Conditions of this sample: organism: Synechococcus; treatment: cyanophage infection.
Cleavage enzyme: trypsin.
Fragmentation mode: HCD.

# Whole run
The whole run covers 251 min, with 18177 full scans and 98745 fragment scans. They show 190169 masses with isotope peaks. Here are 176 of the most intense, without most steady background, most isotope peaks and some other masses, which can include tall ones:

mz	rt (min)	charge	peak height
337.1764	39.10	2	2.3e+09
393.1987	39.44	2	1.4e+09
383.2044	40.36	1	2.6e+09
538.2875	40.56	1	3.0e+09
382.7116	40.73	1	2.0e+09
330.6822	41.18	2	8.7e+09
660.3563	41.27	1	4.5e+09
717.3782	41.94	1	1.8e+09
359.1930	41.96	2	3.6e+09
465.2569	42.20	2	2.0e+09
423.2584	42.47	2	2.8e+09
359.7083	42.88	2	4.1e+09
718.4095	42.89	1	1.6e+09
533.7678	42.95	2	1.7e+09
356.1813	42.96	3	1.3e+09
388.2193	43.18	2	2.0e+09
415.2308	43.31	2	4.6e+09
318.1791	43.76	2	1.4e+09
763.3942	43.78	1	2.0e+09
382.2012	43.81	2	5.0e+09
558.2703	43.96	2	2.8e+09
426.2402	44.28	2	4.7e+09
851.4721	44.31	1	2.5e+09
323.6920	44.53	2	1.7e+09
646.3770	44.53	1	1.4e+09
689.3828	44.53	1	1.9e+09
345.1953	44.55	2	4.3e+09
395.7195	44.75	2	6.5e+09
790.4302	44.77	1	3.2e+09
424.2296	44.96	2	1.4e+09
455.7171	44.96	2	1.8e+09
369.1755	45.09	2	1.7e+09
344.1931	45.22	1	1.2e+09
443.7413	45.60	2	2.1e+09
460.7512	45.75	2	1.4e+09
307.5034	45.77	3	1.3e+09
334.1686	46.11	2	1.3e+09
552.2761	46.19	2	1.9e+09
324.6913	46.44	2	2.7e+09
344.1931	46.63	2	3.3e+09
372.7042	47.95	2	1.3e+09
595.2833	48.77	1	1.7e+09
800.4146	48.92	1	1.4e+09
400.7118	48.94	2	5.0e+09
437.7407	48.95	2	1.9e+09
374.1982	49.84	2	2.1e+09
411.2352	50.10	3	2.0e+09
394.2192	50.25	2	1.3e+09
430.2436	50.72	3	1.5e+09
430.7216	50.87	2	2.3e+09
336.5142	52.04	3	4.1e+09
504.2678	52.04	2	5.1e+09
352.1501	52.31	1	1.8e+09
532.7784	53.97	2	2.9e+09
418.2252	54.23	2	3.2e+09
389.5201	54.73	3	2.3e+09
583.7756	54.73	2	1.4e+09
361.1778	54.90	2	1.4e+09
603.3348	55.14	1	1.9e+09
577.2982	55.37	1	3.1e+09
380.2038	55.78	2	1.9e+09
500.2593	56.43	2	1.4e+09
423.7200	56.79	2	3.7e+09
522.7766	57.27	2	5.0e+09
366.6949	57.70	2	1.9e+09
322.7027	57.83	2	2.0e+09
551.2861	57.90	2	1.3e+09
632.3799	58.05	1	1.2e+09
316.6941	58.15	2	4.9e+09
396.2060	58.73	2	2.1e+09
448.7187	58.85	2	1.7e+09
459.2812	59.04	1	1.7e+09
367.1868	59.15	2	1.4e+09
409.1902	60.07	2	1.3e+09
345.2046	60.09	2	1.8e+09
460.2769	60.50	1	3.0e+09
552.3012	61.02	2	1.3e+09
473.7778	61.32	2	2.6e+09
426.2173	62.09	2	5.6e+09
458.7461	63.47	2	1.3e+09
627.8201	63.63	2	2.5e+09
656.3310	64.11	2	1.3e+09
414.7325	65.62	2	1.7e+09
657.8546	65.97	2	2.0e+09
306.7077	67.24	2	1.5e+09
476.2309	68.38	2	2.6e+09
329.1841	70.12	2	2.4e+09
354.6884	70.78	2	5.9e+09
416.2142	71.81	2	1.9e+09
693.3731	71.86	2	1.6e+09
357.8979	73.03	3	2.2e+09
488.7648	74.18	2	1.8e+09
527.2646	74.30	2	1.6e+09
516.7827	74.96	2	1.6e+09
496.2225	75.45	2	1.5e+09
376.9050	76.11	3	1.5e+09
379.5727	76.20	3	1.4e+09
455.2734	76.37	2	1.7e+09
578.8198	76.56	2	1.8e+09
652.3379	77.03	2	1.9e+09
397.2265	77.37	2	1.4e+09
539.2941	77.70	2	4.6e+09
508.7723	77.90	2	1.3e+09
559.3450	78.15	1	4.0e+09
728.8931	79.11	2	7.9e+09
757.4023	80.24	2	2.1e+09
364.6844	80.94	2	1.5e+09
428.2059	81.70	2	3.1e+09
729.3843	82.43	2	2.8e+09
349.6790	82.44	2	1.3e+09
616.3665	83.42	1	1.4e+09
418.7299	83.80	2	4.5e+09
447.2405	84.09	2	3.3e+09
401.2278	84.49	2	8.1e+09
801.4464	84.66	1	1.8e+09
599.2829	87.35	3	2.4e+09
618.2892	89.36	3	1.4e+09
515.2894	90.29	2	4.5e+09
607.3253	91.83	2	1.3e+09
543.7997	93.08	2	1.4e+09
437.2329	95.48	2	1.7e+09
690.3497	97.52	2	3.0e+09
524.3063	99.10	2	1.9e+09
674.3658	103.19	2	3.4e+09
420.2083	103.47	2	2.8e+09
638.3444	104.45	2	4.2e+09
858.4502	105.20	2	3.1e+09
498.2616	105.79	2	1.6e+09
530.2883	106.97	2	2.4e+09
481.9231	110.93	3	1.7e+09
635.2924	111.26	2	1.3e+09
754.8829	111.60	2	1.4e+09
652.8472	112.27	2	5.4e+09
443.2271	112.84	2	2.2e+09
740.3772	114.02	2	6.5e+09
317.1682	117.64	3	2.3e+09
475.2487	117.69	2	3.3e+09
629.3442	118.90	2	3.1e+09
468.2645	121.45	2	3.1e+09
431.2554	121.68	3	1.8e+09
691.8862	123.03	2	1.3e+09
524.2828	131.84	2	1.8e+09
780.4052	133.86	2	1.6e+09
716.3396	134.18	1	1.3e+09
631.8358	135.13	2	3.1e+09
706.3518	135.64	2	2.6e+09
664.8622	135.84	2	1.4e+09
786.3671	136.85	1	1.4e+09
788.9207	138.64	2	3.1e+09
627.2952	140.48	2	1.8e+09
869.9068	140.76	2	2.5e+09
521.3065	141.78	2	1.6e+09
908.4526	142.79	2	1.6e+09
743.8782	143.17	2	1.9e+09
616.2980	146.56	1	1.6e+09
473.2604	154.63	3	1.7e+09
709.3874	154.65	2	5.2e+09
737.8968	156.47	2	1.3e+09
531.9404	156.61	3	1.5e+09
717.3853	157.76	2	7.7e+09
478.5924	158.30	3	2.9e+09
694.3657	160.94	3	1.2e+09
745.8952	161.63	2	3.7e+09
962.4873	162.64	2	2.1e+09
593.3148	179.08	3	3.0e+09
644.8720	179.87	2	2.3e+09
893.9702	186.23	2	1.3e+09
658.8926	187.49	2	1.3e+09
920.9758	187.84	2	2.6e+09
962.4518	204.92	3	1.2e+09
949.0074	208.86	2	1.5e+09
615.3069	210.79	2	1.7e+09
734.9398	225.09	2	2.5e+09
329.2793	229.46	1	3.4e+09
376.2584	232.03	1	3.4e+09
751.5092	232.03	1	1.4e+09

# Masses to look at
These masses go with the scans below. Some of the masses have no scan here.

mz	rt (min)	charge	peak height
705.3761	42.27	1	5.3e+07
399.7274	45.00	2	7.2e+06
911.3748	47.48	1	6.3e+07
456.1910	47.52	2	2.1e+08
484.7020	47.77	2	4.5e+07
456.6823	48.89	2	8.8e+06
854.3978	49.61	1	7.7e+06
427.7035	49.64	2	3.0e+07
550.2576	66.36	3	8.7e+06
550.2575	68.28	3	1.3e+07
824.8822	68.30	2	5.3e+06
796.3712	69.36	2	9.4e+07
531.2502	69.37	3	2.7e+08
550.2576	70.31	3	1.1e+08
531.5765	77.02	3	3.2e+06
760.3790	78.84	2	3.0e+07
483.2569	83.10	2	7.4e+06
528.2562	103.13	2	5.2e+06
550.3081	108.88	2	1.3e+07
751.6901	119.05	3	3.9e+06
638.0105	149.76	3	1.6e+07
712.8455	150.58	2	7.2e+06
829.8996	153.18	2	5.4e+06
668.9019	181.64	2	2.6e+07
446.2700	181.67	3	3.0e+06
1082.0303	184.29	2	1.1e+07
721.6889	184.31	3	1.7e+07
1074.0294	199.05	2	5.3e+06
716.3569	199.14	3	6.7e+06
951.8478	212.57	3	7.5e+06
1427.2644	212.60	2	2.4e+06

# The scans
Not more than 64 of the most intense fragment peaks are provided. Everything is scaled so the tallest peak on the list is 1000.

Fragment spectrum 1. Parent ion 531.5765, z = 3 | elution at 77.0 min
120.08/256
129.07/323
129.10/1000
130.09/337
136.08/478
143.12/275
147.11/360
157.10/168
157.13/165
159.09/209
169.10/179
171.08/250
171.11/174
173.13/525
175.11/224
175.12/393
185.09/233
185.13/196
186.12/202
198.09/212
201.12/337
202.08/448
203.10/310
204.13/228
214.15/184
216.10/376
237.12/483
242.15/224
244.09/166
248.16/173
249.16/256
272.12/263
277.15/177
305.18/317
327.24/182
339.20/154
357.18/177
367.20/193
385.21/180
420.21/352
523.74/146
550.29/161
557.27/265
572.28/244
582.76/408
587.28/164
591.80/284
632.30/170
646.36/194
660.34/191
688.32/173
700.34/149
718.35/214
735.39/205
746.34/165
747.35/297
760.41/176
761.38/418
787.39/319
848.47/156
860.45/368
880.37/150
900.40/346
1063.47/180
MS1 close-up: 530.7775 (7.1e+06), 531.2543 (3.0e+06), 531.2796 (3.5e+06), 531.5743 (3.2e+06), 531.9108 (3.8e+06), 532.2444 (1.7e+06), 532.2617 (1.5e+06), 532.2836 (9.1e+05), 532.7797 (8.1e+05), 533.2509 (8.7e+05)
Putative peptide: GASNVTYDDIHN(deam)TGK 99%
Explained peaks: 129.10 -> y1-H2O, 136.08 -> imm(Y), 582.76 -> y10++, 216.10 -> b3, 147.11 -> y1, 420.21 -> y4, 900.40 -> y8, 130.09 -> y1-NH3, 129.07 -> b2, 305.18 -> y3, 557.27 -> y5, 204.13 -> y2, 198.09 -> b3-H2O, 186.12 -> y2-H2O, 1063.47 -> y9, 632.30 -> y11++

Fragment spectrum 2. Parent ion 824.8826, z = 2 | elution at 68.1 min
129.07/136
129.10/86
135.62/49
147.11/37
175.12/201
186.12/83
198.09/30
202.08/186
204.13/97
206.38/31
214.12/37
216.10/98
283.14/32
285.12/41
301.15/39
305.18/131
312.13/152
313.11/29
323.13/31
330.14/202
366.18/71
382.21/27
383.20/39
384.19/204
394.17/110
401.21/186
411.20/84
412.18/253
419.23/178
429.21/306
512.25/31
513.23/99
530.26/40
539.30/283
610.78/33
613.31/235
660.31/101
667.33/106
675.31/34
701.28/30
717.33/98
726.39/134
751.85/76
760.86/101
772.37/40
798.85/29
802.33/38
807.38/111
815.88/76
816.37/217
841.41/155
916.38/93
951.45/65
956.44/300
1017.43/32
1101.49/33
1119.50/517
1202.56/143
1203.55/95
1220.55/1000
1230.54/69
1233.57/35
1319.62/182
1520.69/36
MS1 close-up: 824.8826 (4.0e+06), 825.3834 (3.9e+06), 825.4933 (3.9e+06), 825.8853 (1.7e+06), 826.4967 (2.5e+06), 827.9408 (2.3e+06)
Against scan 1, this peptide measures about 56.04 Da heavier. The peaks in common include scan 1's b2, b3, y1, y2 and y3. Moved by the same mass, divided by the ion's charge: scan 1's y5 to 613.31, y8 to 956.44, y9 to 1119.50, y10++ to 610.78, y11++ to 660.31.
Putative peptide: GASNVTYDDIH(cam)NTGK 90%
Explained peaks: 1220.55 -> y10, 1119.50 -> y9, 429.21 -> b5, 956.44 -> y8, 412.18 -> b5-NH3, 613.31 -> y5, 816.37 -> p-NH3++, 330.14 -> b4, 401.21 -> y4-H2O, 202.08 -> int(SN), 1319.62 -> y11, 419.23 -> y4, 841.41 -> y7, 312.13 -> b4-H2O, 129.07 -> b2, 726.39 -> y6, 305.18 -> y3, 660.31 -> y11++, 760.86 -> y13++, 513.23 -> b6-NH3, 717.33 -> y12++, 216.10 -> b3, 204.13 -> y2, 129.10 -> y1-H2O, 411.20 -> b5-H2O, 186.12 -> y2-H2O, 751.85 -> y13-H2O++, 815.88 -> p-H2O++, 1230.54 -> b11, 530.26 -> b6, 301.15 -> int(SNV), 147.11 -> y1, 214.12 -> int(NV), 1520.69 -> y13, 675.31 -> b7-H2O, 610.78 -> y10++, 1101.49 -> y9-H2O, 283.14 -> int(SNV-H2O), 512.25 -> b6-H2O, 198.09 -> b3-H2O, 313.11 -> b4-NH3

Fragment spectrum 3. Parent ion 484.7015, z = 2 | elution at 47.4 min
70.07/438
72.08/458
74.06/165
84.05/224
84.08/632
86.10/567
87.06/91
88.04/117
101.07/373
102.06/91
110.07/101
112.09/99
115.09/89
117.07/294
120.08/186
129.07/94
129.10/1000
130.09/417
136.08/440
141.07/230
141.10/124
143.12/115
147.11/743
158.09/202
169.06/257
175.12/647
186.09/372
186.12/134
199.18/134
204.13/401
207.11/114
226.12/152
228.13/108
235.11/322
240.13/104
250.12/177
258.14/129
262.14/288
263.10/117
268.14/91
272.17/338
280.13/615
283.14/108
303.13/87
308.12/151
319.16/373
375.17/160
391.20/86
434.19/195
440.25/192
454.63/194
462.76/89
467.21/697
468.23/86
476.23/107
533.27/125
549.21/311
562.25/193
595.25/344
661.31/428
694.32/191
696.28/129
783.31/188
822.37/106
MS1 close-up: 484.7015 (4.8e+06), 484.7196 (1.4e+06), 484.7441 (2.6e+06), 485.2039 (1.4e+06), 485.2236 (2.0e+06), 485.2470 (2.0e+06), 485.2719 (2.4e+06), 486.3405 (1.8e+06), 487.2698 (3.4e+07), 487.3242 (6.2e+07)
Putative peptide: ANSFDDD(cam)K 45%; ANSFDD(cam)DK 25%
Too few site-determining ions to place the modification firmly.
Explained peaks, taking the likeliest candidate: 129.10 -> y1-H2O, 147.11 -> y1, 84.08 -> imm(K-NH3), 130.09 -> y1-NH3, 319.16 -> y2, 186.09 -> b2, 549.21 -> y4, 169.06 -> b2-NH3, 158.09 -> a2, 434.19 -> y3, 783.31 -> y6, 120.08 -> imm(F), 696.28 -> y5, 88.04 -> imm(D), 87.06 -> imm(N)

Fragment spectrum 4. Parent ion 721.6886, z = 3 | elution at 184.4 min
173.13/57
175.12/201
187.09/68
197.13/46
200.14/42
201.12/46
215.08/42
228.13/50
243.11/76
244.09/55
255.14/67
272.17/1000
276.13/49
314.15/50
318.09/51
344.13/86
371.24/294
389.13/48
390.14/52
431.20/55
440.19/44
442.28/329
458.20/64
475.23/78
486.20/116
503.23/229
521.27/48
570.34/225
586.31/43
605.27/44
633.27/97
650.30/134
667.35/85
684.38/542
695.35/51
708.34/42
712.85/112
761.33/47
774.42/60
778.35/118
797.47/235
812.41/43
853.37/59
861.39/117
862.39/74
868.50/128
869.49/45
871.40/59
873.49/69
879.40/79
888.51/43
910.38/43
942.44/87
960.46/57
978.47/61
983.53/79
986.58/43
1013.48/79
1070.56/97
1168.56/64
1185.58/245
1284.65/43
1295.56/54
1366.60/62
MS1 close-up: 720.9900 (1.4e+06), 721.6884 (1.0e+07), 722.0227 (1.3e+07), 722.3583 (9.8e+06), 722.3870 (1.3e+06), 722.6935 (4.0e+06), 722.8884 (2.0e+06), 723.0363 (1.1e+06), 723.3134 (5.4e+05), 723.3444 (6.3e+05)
Putative peptide: AGM(ox)NLFQTVDSDALNQAVPR 99%
Explained peaks: 272.17 -> y2, 684.38 -> y6, 442.28 -> y4, 371.24 -> y3, 1185.58 -> y11, 797.47 -> y7, 503.23 -> b5, 570.34 -> y5, 175.12 -> y1, 650.30 -> b6, 868.50 -> y8, 778.35 -> b7, 861.39 -> b8-H2O, 486.20 -> b5-NH3, 1070.56 -> y10, 633.27 -> b6-NH3, 667.35 -> y6-NH3, 983.53 -> y9, 879.40 -> b8, 475.23 -> a5, 243.11 -> int(NQ), 255.14 -> y2-NH3, 1168.56 -> y11-NH3, 1366.60 -> b13, 978.47 -> b9, 173.13 -> int(TV-CO), 960.46 -> b9-H2O, 1295.56 -> b12, 390.14 -> b4, 318.09 -> int(DSD), 314.15 -> int(NQA), 228.13 -> int(NL), 276.13 -> int(FQ), 389.13 -> int(DSDA), 761.33 -> b7-NH3, 197.13 -> int(VP), 201.12 -> int(TV), 1284.65 -> y12, 200.14 -> int(NL-CO)

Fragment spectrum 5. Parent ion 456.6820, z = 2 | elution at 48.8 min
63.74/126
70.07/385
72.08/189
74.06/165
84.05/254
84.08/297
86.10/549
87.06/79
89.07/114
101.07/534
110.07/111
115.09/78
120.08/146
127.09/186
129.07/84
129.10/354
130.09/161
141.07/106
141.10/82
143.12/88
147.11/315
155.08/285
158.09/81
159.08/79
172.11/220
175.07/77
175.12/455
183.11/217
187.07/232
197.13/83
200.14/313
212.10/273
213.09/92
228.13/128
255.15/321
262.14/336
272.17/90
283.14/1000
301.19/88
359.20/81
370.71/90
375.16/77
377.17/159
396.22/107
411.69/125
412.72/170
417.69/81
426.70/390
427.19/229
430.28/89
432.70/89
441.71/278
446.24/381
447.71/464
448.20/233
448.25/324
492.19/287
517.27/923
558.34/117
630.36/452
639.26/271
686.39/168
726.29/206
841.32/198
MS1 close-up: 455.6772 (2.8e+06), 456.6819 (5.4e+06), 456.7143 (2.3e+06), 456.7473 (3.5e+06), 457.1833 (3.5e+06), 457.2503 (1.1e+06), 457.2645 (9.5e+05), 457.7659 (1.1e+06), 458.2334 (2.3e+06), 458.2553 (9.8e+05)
Putative peptide: AN(deam)SFDDDK 99%
Explained peaks: 129.10 -> y1-H2O, 262.14 -> y2, 147.11 -> y1, 84.08 -> imm(K-NH3), 492.19 -> y4, 639.26 -> y5, 187.07 -> b2, 726.29 -> y6, 841.32 -> y7, 130.09 -> y1-NH3, 377.17 -> y3, 120.08 -> imm(F), 159.08 -> a2

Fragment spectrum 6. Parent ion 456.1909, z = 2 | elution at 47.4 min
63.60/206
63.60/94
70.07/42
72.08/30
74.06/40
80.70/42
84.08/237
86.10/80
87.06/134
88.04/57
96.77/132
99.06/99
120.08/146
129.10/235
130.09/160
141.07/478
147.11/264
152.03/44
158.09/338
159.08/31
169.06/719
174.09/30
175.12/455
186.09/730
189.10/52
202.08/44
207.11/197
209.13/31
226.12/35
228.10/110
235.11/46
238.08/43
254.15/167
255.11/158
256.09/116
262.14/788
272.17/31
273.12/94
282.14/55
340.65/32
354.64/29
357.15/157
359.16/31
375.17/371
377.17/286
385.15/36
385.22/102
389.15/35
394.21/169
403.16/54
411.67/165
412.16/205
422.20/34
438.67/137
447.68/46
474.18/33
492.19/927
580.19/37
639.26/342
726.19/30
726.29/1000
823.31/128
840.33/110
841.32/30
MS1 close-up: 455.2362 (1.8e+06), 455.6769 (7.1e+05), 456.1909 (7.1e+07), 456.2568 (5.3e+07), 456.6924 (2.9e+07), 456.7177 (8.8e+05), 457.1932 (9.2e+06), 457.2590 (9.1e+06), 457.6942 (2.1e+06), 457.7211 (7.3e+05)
Relative to scan 5, this peptide measures about 0.98 Da lighter. Shared peaks include scan 5's y1, y2, y3, y4, y5 and y6. Moved by the same mass: scan 5's b2 to 186.09, y7 to 840.33.
Putative peptide: ANSFDDDK 99%
Explained peaks: 726.29 -> y6, 492.19 -> y4, 262.14 -> y2, 186.09 -> b2, 169.06 -> b2-NH3, 639.26 -> y5, 158.09 -> a2, 377.17 -> y3, 147.11 -> y1, 84.08 -> imm(K-NH3), 129.10 -> y1-H2O, 412.16 -> y7-NH3++, 207.11 -> int(SF-CO), 411.67 -> y7-H2O++, 130.09 -> y1-NH3, 255.11 -> b3-H2O, 120.08 -> imm(F), 87.06 -> imm(N), 823.31 -> y7-NH3, 256.09 -> b3-NH3, 840.33 -> y7, 273.12 -> b3, 88.04 -> imm(D), 403.16 -> b4-NH3, 235.11 -> int(SF), 202.08 -> int(NS), 474.18 -> y4-H2O, 359.16 -> y3-H2O, 174.09 -> int(NS-CO), 354.64 -> y6-H2O++

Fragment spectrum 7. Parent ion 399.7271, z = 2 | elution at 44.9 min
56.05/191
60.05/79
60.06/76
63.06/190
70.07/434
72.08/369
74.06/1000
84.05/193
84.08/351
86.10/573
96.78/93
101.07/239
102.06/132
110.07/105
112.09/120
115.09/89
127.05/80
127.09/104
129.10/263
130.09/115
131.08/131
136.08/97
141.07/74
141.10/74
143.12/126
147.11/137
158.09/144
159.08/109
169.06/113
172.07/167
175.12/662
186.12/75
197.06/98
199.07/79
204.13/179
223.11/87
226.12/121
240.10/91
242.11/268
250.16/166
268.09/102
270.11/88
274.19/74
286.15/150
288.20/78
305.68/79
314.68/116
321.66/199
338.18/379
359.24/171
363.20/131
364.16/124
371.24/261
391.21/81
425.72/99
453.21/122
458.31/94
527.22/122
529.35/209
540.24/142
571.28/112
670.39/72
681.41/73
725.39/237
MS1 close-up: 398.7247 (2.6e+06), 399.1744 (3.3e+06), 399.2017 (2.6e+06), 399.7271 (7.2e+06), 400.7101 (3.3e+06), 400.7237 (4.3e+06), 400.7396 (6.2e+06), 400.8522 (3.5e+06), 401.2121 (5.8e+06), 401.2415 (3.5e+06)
Putative peptide: EGGPVALR 65%
Explained peaks: 175.12 -> y1, 86.10 -> imm(L/I), 70.07 -> imm(P), 72.08 -> imm(V), 84.05 -> imm(E-H2O), 359.24 -> y3, 158.09 -> y1-NH3, 102.06 -> a1, 112.09 -> imm(R-NH3), 169.06 -> b2-H2O, 159.08 -> a2, 458.31 -> y4, 391.21 -> p-NH3++, 288.20 -> y2

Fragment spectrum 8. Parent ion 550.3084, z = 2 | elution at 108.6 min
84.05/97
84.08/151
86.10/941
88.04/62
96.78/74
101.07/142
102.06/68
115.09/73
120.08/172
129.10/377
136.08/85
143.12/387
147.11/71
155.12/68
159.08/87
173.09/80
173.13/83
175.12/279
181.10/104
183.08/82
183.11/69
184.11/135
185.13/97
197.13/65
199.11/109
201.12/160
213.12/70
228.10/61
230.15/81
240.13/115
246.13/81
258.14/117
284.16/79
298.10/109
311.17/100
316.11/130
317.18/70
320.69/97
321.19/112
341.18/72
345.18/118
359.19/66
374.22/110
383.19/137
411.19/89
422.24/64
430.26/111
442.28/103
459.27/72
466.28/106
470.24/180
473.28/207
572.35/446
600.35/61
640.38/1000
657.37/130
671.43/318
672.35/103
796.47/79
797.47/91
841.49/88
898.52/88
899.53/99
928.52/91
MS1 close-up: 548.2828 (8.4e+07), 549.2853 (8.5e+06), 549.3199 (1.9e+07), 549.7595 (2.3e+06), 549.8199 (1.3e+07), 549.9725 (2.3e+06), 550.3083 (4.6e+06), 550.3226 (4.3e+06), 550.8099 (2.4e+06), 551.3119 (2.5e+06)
Putative peptide: EADIVVVAAGR 99%
Explained peaks: 86.10 -> imm(L/I), 572.35 -> y6, 175.12 -> y1, 473.28 -> y5, 316.11 -> b3, 374.22 -> y4, 298.10 -> b3-H2O, 899.53 -> y9, 84.05 -> imm(E-H2O), 411.19 -> b4-H2O, 183.08 -> b2-H2O, 173.09 -> a2, 102.06 -> a1, 88.04 -> imm(D)

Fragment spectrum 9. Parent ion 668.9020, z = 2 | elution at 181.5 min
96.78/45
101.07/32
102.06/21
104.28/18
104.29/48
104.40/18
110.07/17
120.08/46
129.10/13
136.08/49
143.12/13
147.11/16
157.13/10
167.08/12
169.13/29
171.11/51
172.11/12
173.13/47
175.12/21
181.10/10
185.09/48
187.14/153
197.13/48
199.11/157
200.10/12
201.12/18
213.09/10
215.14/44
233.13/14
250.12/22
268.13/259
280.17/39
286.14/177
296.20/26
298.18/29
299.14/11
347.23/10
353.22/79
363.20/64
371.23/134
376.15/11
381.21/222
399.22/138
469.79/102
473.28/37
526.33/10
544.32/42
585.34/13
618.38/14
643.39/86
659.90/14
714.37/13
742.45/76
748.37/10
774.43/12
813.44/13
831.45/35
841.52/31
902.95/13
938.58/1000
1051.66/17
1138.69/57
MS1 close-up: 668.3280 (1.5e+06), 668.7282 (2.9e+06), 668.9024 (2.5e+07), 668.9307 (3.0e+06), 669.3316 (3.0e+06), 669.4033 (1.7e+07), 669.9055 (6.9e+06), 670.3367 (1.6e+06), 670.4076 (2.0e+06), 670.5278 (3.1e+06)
Putative peptide: TPSIPVVVAGALGR 99%
Explained peaks: 938.58 -> y10, 268.13 -> b3-H2O, 381.21 -> b4-H2O, 286.14 -> b3, 199.11 -> b2, 399.22 -> b4, 371.23 -> a4, 469.79 -> y10++, 643.39 -> y7, 742.45 -> y8, 1138.69 -> y12, 171.11 -> a2, 185.09 -> int(PS), 197.13 -> int(PV), 173.13 -> int(SI-CO), 544.32 -> y6, 280.17 -> int(PSI-H2O), 473.28 -> y5, 841.52 -> y9, 298.18 -> int(PSI), 169.13 -> int(PV-CO), 296.20 -> int(PVV), 175.12 -> y1, 201.12 -> int(SI), 1051.66 -> y11, 659.90 -> p-H2O++, 618.38 -> y13++, 200.10 -> int(AGA), 167.08 -> int(PS-H2O), 526.33 -> y11++, 181.10 -> b2-H2O

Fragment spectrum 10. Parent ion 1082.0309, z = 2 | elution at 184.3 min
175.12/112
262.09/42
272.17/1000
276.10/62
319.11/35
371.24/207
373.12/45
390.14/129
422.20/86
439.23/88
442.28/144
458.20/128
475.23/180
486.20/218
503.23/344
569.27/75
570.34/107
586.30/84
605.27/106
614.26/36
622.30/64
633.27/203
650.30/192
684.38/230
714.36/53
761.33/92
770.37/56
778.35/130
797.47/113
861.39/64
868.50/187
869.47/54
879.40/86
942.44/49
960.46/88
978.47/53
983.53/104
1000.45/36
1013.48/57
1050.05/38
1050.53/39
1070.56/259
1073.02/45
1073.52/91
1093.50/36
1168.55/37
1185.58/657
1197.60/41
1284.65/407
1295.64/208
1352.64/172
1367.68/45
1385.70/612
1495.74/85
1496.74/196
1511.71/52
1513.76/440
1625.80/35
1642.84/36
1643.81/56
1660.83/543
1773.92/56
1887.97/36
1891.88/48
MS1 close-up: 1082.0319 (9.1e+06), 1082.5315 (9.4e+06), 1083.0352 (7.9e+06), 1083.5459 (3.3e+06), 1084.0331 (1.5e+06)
Same neutral mass as scan 4, in a different charge state and at about the same time. Recurring here: scan 4's y5, y6, y7, y8, y9, y10, y11 and y12.
Putative peptide: AGM(ox)NLFQTVDSDALNQAVPR 99%
Explained peaks: 272.17 -> y2, 1185.58 -> y11, 1385.70 -> y13, 1660.83 -> y15, 1513.76 -> y14, 1284.65 -> y12, 503.23 -> b5, 1070.56 -> y10, 684.38 -> y6, 486.20 -> b5-NH3, 371.24 -> y3, 633.27 -> b6-NH3, 1496.74 -> y14-NH3, 650.30 -> b6, 868.50 -> y8, 475.23 -> a5, 442.28 -> y4, 778.35 -> b7, 390.14 -> b4, 797.47 -> y7, 175.12 -> y1, 570.34 -> y5, 983.53 -> y9, 761.33 -> b7-NH3, 1073.52 -> p-NH3++, 960.46 -> b9-H2O, 439.23 -> b5-CH4SO, 879.40 -> b8, 1495.74 -> y14-H2O, 622.30 -> a6, 861.39 -> b8-H2O, 276.10 -> b3, 1643.81 -> y15-NH3, 1773.92 -> y16, 978.47 -> b9, 714.36 -> b7-CH4SO, 1891.88 -> b18, 1073.02 -> p-H2O++, 1367.68 -> y13-H2O, 373.12 -> b4-NH3, 262.09 -> int(M(ox)N), 1168.55 -> y11-NH3, 1093.50 -> b10, 1887.97 -> y17, 319.11 -> int(GM(ox)N)

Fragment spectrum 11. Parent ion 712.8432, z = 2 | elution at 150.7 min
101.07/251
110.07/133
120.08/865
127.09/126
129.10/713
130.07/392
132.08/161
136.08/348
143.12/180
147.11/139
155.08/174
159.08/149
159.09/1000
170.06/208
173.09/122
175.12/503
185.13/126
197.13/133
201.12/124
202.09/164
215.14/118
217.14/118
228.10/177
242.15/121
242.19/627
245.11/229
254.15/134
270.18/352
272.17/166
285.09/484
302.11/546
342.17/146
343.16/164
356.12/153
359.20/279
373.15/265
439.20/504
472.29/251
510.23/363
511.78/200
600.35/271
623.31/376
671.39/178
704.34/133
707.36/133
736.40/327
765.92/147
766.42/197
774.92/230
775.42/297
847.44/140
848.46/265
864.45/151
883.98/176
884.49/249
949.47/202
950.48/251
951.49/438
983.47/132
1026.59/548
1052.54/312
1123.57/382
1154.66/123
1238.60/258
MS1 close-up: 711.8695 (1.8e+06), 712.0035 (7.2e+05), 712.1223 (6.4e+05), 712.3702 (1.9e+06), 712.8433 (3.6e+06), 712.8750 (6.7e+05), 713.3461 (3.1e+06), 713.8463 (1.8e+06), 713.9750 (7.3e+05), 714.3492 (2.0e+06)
Putative peptide: WDATSQLLAHGPE 99%
Explained peaks: 159.09 -> imm(W), 302.11 -> b2, 439.20 -> y4, 951.49 -> y9, 623.31 -> y6, 510.23 -> y5, 736.40 -> y7, 1052.54 -> y10, 373.15 -> b3, 1238.60 -> y12, 101.07 -> imm(Q), 245.11 -> y2, 864.45 -> y8, 847.44 -> y8-NH3, 110.07 -> imm(H)

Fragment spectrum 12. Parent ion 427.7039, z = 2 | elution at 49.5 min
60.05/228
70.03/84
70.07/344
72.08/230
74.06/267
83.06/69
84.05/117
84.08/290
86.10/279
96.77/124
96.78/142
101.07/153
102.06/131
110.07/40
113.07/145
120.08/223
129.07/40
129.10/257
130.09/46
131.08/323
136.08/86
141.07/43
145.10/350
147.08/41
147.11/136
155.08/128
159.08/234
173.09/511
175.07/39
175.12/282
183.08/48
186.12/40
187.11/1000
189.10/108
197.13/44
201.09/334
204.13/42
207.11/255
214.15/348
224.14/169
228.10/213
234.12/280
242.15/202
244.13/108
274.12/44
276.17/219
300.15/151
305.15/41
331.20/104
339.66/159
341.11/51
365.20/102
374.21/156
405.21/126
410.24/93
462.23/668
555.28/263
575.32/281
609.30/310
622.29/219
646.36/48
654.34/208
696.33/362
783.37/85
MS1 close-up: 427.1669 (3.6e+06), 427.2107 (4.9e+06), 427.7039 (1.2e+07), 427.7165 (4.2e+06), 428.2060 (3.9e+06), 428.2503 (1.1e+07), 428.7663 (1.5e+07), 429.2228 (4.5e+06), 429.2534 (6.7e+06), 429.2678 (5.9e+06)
Putative peptide: ASSFGETR 99%
Explained peaks: 462.23 -> y4, 696.33 -> y6, 131.08 -> a2, 609.30 -> y5, 175.12 -> y1, 74.06 -> imm(T), 159.08 -> b2, 60.05 -> imm(S), 120.08 -> imm(F), 276.17 -> y2, 228.10 -> b3-H2O, 339.66 -> y6-H2O++, 102.06 -> imm(E), 405.21 -> y3, 84.05 -> imm(E-H2O), 783.37 -> y7, 141.07 -> b2-H2O, 305.15 -> y5++

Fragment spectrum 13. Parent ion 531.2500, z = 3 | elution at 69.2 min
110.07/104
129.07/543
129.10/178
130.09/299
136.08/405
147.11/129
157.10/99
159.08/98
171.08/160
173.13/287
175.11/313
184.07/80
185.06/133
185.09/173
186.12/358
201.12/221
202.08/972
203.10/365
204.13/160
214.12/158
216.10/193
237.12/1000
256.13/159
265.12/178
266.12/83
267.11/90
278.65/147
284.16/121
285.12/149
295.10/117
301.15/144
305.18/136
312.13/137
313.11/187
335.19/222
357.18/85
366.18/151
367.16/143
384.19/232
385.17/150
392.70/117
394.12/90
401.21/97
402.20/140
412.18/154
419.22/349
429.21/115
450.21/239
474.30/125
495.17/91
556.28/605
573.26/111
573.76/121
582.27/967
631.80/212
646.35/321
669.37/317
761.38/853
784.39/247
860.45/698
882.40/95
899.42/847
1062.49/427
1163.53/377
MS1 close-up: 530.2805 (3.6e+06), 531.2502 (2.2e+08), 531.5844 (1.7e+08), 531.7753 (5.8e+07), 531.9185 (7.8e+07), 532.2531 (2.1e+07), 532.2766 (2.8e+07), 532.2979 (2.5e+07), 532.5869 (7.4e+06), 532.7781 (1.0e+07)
Against scan 2, this peptide measures about 57.02 Da lighter. The peaks in common include scan 2's b2, b3, b5, y1, y2, y3 and y4. Shifted by that mass: that scan's y5 to 556.28, y6 to 669.37, y7 to 784.39, y8 to 899.42, y9 to 1062.49.
Putative peptide: GASNVTYDDIHNTGK 99%
Explained peaks: 237.12 -> int(TY-CO), 202.08 -> int(SN), 582.27 -> y10++, 899.42 -> y8, 556.28 -> y5, 129.07 -> b2, 1062.49 -> y9, 136.08 -> imm(Y), 1163.53 -> y10, 186.12 -> y2-H2O, 419.22 -> y4, 669.37 -> y6, 130.09 -> y1-NH3, 173.13 -> int(VT-CO), 784.39 -> y7, 450.21 -> y8++, 384.19 -> y7-NH3++, 335.19 -> y6++, 201.12 -> int(VT), 631.80 -> y11++, 216.10 -> b3, 313.11 -> b4-NH3, 265.12 -> int(TY), 129.10 -> y1-H2O, 204.13 -> y2, 214.12 -> int(NV), 412.18 -> b5-NH3, 366.18 -> int(DIH), 278.65 -> y5++, 402.20 -> y4-NH3, 312.13 -> b4-H2O, 305.18 -> y3, 147.11 -> y1, 573.76 -> y10-H2O++ iso1, 392.70 -> y7++, 429.21 -> b5, 573.26 -> y10-H2O++, 110.07 -> imm(H), 159.08 -> int(AS), 401.21 -> y4-H2O, 495.17 -> int(TYDD), 394.12 -> int(YDD), 184.07 -> int(SN-H2O)

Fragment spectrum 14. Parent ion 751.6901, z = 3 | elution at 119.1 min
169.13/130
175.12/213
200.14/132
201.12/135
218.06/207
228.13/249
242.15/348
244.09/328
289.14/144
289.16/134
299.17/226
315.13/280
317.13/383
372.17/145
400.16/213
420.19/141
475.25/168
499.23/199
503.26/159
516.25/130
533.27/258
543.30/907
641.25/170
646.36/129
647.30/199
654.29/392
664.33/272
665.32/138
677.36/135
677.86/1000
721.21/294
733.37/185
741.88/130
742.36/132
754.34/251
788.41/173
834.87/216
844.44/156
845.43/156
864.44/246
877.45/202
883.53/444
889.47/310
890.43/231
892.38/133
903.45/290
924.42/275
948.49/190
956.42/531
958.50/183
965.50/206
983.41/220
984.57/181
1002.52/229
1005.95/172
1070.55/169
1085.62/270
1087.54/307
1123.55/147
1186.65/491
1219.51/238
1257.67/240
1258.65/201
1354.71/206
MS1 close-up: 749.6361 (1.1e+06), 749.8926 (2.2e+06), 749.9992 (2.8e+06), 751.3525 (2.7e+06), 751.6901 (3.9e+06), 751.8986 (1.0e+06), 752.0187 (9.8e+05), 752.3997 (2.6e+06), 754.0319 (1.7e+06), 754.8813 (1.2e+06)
Putative peptide: AGIVGADGPTHQGQYDISYM(ox)R picked at isotope +1 40%
Explained peaks: 956.42 -> y17++, 242.15 -> b3, 924.42 -> y17-CH4SO++, 834.87 -> y14++, 175.12 -> y1, 1005.95 -> y18++, 892.38 -> y15++

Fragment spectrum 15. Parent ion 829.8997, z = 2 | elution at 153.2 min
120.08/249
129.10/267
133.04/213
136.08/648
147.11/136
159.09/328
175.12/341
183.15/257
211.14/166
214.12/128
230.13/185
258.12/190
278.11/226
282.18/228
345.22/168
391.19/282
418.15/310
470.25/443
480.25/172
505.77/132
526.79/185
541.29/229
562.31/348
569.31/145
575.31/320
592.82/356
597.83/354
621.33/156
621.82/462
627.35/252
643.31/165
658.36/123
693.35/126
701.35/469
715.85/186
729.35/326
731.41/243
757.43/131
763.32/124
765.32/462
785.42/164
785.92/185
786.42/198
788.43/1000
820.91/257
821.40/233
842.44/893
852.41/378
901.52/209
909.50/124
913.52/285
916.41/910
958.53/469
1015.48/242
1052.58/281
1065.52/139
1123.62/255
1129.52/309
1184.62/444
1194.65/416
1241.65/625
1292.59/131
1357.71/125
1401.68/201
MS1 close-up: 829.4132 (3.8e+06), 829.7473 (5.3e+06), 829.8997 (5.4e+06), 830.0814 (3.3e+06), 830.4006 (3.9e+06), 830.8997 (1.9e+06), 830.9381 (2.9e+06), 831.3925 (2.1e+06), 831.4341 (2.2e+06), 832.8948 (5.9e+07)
Putative peptide: WAC(cam)GPEGLGGVALSER 99%
Explained peaks: 788.43 -> y8, 1241.65 -> y13, 701.35 -> y14++, 958.53 -> y10, 1184.62 -> y12, 592.82 -> y12++, 175.12 -> y1, 159.09 -> imm(W), 575.31 -> y5, 418.15 -> b3, 391.19 -> y3, 731.41 -> y7, 133.04 -> imm(C(cam)), 901.52 -> y9, 1401.68 -> y14, 258.12 -> b2, 230.13 -> a2, 621.33 -> y13++, 214.12 -> int(GGV)

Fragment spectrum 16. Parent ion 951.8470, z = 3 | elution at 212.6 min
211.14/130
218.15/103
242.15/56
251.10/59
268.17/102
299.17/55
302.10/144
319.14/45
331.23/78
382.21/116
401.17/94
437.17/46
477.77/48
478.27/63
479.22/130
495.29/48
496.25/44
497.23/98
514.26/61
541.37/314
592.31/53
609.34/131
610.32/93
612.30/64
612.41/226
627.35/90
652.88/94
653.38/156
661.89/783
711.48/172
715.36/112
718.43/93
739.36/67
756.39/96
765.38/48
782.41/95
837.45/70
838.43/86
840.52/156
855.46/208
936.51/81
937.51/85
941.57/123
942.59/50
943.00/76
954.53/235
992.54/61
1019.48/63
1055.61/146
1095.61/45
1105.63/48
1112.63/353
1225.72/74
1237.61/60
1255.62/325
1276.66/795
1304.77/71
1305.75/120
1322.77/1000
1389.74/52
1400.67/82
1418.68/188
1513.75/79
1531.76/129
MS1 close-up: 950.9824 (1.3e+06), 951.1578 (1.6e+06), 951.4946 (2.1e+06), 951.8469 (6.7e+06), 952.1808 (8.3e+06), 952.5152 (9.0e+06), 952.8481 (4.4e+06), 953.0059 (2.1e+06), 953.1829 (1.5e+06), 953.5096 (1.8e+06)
Putative peptide: QLASLGGEVVGEDYLPLGNTEVAPIIAK 99%
Explained peaks: 1322.77 -> y13, 661.89 -> y13++, 1112.63 -> y11, 1255.62 -> b13, 541.37 -> y5, 954.53 -> b10, 612.41 -> y6, 855.46 -> b9, 1418.68 -> b14, 711.48 -> y7, 840.52 -> y8, 653.38 -> y13-NH3++, 1055.61 -> y10, 302.10 -> int(GED), 609.34 -> b7-H2O, 211.14 -> int(LP), 1531.76 -> b15, 941.57 -> y9, 382.21 -> b4-H2O, 218.15 -> y2, 268.17 -> int(PLG), 756.39 -> b8, 401.17 -> int(VGED), 652.88 -> y13-H2O++, 718.43 -> y14++, 610.32 -> b7-NH3, 627.35 -> b7, 838.43 -> b9-NH3, 1400.67 -> b14-H2O, 936.51 -> b10-H2O, 1513.75 -> b15-H2O, 331.23 -> y3, 1225.72 -> y12, 1304.77 -> y13-H2O, 837.45 -> b9-H2O, 739.36 -> b8-NH3, 612.30 -> int(PLGNTE), 1237.61 -> b13-H2O, 242.15 -> b2, 495.29 -> b5-H2O, 1095.61 -> y11-NH3

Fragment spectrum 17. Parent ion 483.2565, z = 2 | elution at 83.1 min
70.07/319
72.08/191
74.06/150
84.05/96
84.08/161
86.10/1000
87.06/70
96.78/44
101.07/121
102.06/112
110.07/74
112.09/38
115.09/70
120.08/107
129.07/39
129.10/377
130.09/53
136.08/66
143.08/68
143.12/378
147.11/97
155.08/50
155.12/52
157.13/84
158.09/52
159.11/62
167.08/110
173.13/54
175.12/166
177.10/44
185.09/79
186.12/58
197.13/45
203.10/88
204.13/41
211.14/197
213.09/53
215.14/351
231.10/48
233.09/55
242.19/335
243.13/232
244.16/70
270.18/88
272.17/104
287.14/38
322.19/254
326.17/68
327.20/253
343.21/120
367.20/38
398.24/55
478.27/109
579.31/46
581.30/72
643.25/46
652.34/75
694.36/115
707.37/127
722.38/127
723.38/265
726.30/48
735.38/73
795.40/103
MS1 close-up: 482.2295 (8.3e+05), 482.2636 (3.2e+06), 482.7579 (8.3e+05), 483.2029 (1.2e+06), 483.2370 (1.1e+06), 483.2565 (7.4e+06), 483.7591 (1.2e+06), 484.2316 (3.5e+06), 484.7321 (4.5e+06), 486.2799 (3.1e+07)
Putative peptide: LEAATASFR 98%
Explained peaks: 86.10 -> imm(L/I), 215.14 -> a2, 723.38 -> y7, 322.19 -> y2, 243.13 -> b2, 175.12 -> y1, 74.06 -> imm(T), 102.06 -> imm(E), 120.08 -> imm(F), 84.05 -> imm(E-H2O), 652.34 -> y6, 581.30 -> y5, 158.09 -> y1-NH3, 367.20 -> b4-H2O, 112.09 -> imm(R-NH3)

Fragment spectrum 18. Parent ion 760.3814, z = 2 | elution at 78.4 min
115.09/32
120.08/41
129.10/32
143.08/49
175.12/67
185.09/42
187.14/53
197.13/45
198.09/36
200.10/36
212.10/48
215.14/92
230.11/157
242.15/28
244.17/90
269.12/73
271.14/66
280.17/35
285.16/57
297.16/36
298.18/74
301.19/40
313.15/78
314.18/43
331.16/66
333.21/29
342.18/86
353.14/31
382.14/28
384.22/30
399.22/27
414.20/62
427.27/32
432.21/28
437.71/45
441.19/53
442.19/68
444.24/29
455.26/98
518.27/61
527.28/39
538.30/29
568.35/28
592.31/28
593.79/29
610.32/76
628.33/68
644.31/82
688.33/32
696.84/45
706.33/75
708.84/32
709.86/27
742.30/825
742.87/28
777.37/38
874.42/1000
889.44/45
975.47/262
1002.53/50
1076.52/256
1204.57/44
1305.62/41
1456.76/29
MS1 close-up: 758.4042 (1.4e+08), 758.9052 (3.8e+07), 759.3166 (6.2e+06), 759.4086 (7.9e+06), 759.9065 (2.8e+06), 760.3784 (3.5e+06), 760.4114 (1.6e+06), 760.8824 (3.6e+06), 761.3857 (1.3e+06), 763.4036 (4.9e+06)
Putative peptide: LTTQTTPAGMSAANR 99%
Explained peaks: 874.42 -> y9, 975.47 -> y10, 1076.52 -> y11, 230.11 -> int(TQ), 215.14 -> b2, 644.31 -> y13-H2O++, 313.15 -> int(TTQ-H2O), 706.33 -> y7, 298.18 -> b3-H2O, 628.33 -> b6-H2O, 175.12 -> y1, 331.16 -> int(TTQ), 518.27 -> y5, 187.14 -> a2, 143.08 -> int(AA), 212.10 -> int(TQ-H2O), 437.71 -> y9++, 197.13 -> b2-H2O, 1204.57 -> y12, 1305.62 -> y13, 527.28 -> b5-H2O, 777.37 -> y8, 115.09 -> int(AA-CO), 444.24 -> b4, 593.79 -> y12-H2O++, 432.21 -> int(TTQT)

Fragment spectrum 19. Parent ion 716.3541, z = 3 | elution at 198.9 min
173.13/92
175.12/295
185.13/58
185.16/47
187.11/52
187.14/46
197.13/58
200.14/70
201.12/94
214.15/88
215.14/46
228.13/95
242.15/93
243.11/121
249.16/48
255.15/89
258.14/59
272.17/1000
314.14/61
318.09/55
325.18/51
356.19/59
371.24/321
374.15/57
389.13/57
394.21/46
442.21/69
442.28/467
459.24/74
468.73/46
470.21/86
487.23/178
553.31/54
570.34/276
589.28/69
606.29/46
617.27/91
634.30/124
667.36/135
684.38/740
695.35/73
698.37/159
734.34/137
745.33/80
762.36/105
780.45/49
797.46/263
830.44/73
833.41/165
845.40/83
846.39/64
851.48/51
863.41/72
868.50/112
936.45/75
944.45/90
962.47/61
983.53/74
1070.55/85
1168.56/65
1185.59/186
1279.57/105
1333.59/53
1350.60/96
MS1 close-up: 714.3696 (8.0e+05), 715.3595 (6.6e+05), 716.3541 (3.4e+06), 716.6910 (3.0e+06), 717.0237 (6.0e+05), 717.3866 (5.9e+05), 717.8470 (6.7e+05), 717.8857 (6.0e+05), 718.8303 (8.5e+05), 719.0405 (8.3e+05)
Compared with scan 4, this peptide measures about 16.00 Da lighter. Shared peaks include scan 4's y4, y5, y6, y7, y8, y9, y10 and y11. Moved by the same mass: scan 4's b4 to 374.15, b5 to 487.23, b6 to 634.30, b7 to 762.36, b8 to 863.41.
Putative peptide: AGMNLFQTVDSDALNQAVPR 99%
Explained peaks: 272.17 -> y2, 684.38 -> y6, 442.28 -> y4, 371.24 -> y3, 175.12 -> y1, 570.34 -> y5, 797.46 -> y7, 1185.59 -> y11, 487.23 -> b5, 667.36 -> y6-NH3, 634.30 -> b6, 243.11 -> int(NQ), 868.50 -> y8, 762.36 -> b7, 1279.57 -> b12, 1350.60 -> b13, 228.13 -> int(NL), 201.12 -> int(TV), 173.13 -> int(TV-CO), 617.27 -> b6-NH3, 255.15 -> y2-NH3, 470.21 -> b5-NH3, 1070.55 -> y10, 845.40 -> b8-H2O, 745.33 -> b7-NH3, 459.24 -> a5, 983.53 -> y9, 863.41 -> b8, 200.14 -> int(NL-CO), 1168.56 -> y11-NH3, 846.39 -> b8-NH3, 962.47 -> b9, 314.14 -> int(NQA), 356.19 -> int(LNQ), 185.13 -> int(AL), 197.13 -> int(VP), 374.15 -> b4, 389.13 -> int(DSDA), 318.09 -> int(DSD), 553.31 -> y5-NH3, 1333.59 -> b13-NH3, 851.48 -> y8-NH3

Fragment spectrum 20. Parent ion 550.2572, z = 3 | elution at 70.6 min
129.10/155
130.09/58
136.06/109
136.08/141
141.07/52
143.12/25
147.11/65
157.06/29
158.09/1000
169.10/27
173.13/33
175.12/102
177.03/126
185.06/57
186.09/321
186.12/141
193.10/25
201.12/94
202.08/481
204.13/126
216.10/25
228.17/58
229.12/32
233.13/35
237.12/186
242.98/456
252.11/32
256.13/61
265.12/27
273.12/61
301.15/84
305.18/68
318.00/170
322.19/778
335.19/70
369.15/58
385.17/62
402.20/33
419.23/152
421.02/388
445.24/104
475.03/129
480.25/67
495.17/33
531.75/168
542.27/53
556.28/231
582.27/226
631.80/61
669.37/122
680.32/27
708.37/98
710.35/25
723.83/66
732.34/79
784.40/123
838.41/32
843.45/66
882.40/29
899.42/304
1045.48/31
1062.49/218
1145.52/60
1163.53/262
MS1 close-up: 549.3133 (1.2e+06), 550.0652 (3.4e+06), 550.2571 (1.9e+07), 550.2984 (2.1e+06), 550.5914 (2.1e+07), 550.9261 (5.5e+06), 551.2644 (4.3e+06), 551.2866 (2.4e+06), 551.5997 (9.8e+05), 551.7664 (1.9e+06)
The same neutral mass as scan 2, in a different charge state, but 3 min later. A modification may sit on another residue here, which would move the fragments between the two sites. The peaks in common include that scan's y1, y2, y3 and y4.
Putative peptide: (cam)-GASNVTYDDIHNTGK 70%
Explained peaks: 158.09 -> a2, 202.08 -> int(SN), 186.09 -> b2, 899.42 -> y8, 1163.53 -> y10, 556.28 -> y5, 582.27 -> y10++, 1062.49 -> y9, 237.12 -> int(TY-CO), 531.75 -> y9++, 129.10 -> y1-H2O, 419.23 -> y4, 136.08 -> imm(Y), 186.12 -> y2-H2O, 204.13 -> y2, 784.40 -> y7, 669.37 -> y6, 201.12 -> int(VT), 301.15 -> int(SNV), 732.34 -> y13++, 335.19 -> y6++, 305.18 -> y3, 723.83 -> y13-NH3++, 147.11 -> y1, 631.80 -> y11++, 273.12 -> b3, 1145.52 -> y10-H2O, 369.15 -> b4-H2O, 130.09 -> y1-NH3, 402.20 -> y4-NH3, 173.13 -> int(VT-CO), 495.17 -> int(TYDD), 229.12 -> int(DI), 252.11 -> int(HN), 882.40 -> y8-NH3, 680.32 -> y12-NH3++, 265.12 -> int(TY), 216.10 -> int(NT)

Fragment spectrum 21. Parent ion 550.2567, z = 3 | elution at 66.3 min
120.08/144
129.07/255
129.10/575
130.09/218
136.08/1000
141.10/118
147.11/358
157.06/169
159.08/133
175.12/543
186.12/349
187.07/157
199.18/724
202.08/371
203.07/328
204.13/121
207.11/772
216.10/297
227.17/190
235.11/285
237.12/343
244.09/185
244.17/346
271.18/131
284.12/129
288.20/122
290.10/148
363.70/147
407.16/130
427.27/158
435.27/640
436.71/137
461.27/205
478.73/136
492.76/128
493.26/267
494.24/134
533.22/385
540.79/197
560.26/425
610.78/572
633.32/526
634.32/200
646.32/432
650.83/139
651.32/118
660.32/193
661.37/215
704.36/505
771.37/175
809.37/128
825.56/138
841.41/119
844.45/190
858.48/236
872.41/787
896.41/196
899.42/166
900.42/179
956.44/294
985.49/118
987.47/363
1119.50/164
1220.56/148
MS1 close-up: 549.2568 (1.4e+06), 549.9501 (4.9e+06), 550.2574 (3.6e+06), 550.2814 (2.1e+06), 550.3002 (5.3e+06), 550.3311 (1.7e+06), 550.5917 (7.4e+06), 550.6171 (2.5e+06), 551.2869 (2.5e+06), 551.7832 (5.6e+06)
The same neutral mass as scan 2, in a different charge state, but 2 min earlier. The peaks in common include that scan's y1, y2, y7, y8, y9, y10, y10++ and y11++.
Putative peptide: GASNVTYDDIH(cam)NTGK 60%; GASNVTYDD(cam)IHNTGK 10%
Too few site-determining ions to place the modification firmly.
Explained peaks, taking the likeliest candidate: 136.08 -> imm(Y), 129.10 -> y1-H2O, 610.78 -> y10++, 560.26 -> y9++, 147.11 -> y1, 186.12 -> y2-H2O, 216.10 -> b3, 956.44 -> y8, 129.07 -> b2, 130.09 -> y1-NH3, 660.32 -> y11++, 1119.50 -> y9, 1220.56 -> y10, 363.70 -> y6++, 478.73 -> y8++, 204.13 -> y2, 841.41 -> y7, 651.32 -> y11-H2O++

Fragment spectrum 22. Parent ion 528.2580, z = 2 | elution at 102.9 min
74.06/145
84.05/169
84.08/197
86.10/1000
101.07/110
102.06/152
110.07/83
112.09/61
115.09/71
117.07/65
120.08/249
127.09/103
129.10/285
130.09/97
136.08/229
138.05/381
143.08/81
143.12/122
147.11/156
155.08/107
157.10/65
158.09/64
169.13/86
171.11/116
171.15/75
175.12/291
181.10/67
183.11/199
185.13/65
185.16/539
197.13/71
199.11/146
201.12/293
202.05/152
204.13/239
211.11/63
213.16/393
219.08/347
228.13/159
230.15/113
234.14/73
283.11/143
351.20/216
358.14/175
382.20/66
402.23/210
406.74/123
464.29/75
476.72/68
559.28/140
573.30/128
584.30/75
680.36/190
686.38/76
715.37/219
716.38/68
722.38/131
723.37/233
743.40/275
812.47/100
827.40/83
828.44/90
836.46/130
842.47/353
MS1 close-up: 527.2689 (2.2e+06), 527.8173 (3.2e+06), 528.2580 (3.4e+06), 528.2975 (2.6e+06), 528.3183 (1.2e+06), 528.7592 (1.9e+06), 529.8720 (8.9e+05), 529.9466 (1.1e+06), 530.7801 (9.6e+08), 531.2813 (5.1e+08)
Putative peptide: EVM(ox)SELFGK 99%
Explained peaks: 86.10 -> imm(L/I), 201.12 -> a2, 129.10 -> y1-H2O, 120.08 -> imm(F), 204.13 -> y2, 351.20 -> y3, 84.08 -> imm(K-NH3), 680.36 -> y6, 358.14 -> b3-H2O, 84.05 -> imm(E-H2O), 147.11 -> y1, 102.06 -> a1, 130.09 -> y1-NH3, 827.40 -> y7, 464.29 -> y4, 211.11 -> b2-H2O

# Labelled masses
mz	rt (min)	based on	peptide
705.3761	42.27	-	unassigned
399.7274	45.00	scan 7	EGGPVALR (uncertain)
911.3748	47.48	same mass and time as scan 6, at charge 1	ANSFDDDK
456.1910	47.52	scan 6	ANSFDDDK
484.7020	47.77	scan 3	ANSFDDD(cam)K (only a guess)
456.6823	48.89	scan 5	AN(deam)SFDDDK
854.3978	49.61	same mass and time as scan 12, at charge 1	ASSFGETR
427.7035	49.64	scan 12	ASSFGETR
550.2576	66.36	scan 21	GASNVTYDDIH(cam)NTGK (uncertain)
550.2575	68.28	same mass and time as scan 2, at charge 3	GASNVTYDDIH(cam)NTGK
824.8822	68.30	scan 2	GASNVTYDDIH(cam)NTGK
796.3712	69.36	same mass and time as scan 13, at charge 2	GASNVTYDDIHNTGK
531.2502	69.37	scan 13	GASNVTYDDIHNTGK
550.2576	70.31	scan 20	(cam)-GASNVTYDDIHNTGK (uncertain)
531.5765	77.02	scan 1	GASNVTYDDIHN(deam)TGK
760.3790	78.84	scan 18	LTTQTTPAGMSAANR
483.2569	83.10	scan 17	LEAATASFR
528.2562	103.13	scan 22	EVM(ox)SELFGK
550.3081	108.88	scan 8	EADIVVVAAGR
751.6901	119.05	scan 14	AGIVGADGPTHQGQYDISYM(ox)R picked at isotope +1 (only a guess)
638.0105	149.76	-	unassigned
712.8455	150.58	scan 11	WDATSQLLAHGPE
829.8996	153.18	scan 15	WAC(cam)GPEGLGGVALSER
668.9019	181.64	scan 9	TPSIPVVVAGALGR
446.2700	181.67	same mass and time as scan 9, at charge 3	TPSIPVVVAGALGR
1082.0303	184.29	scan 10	AGM(ox)NLFQTVDSDALNQAVPR
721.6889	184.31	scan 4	AGM(ox)NLFQTVDSDALNQAVPR
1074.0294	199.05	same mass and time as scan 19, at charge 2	AGMNLFQTVDSDALNQAVPR
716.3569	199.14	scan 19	AGMNLFQTVDSDALNQAVPR
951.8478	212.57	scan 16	QLASLGGEVVGEDYLPLGNTEVAPIIAK
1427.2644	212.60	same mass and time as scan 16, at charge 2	QLASLGGEVVGEDYLPLGNTEVAPIIAK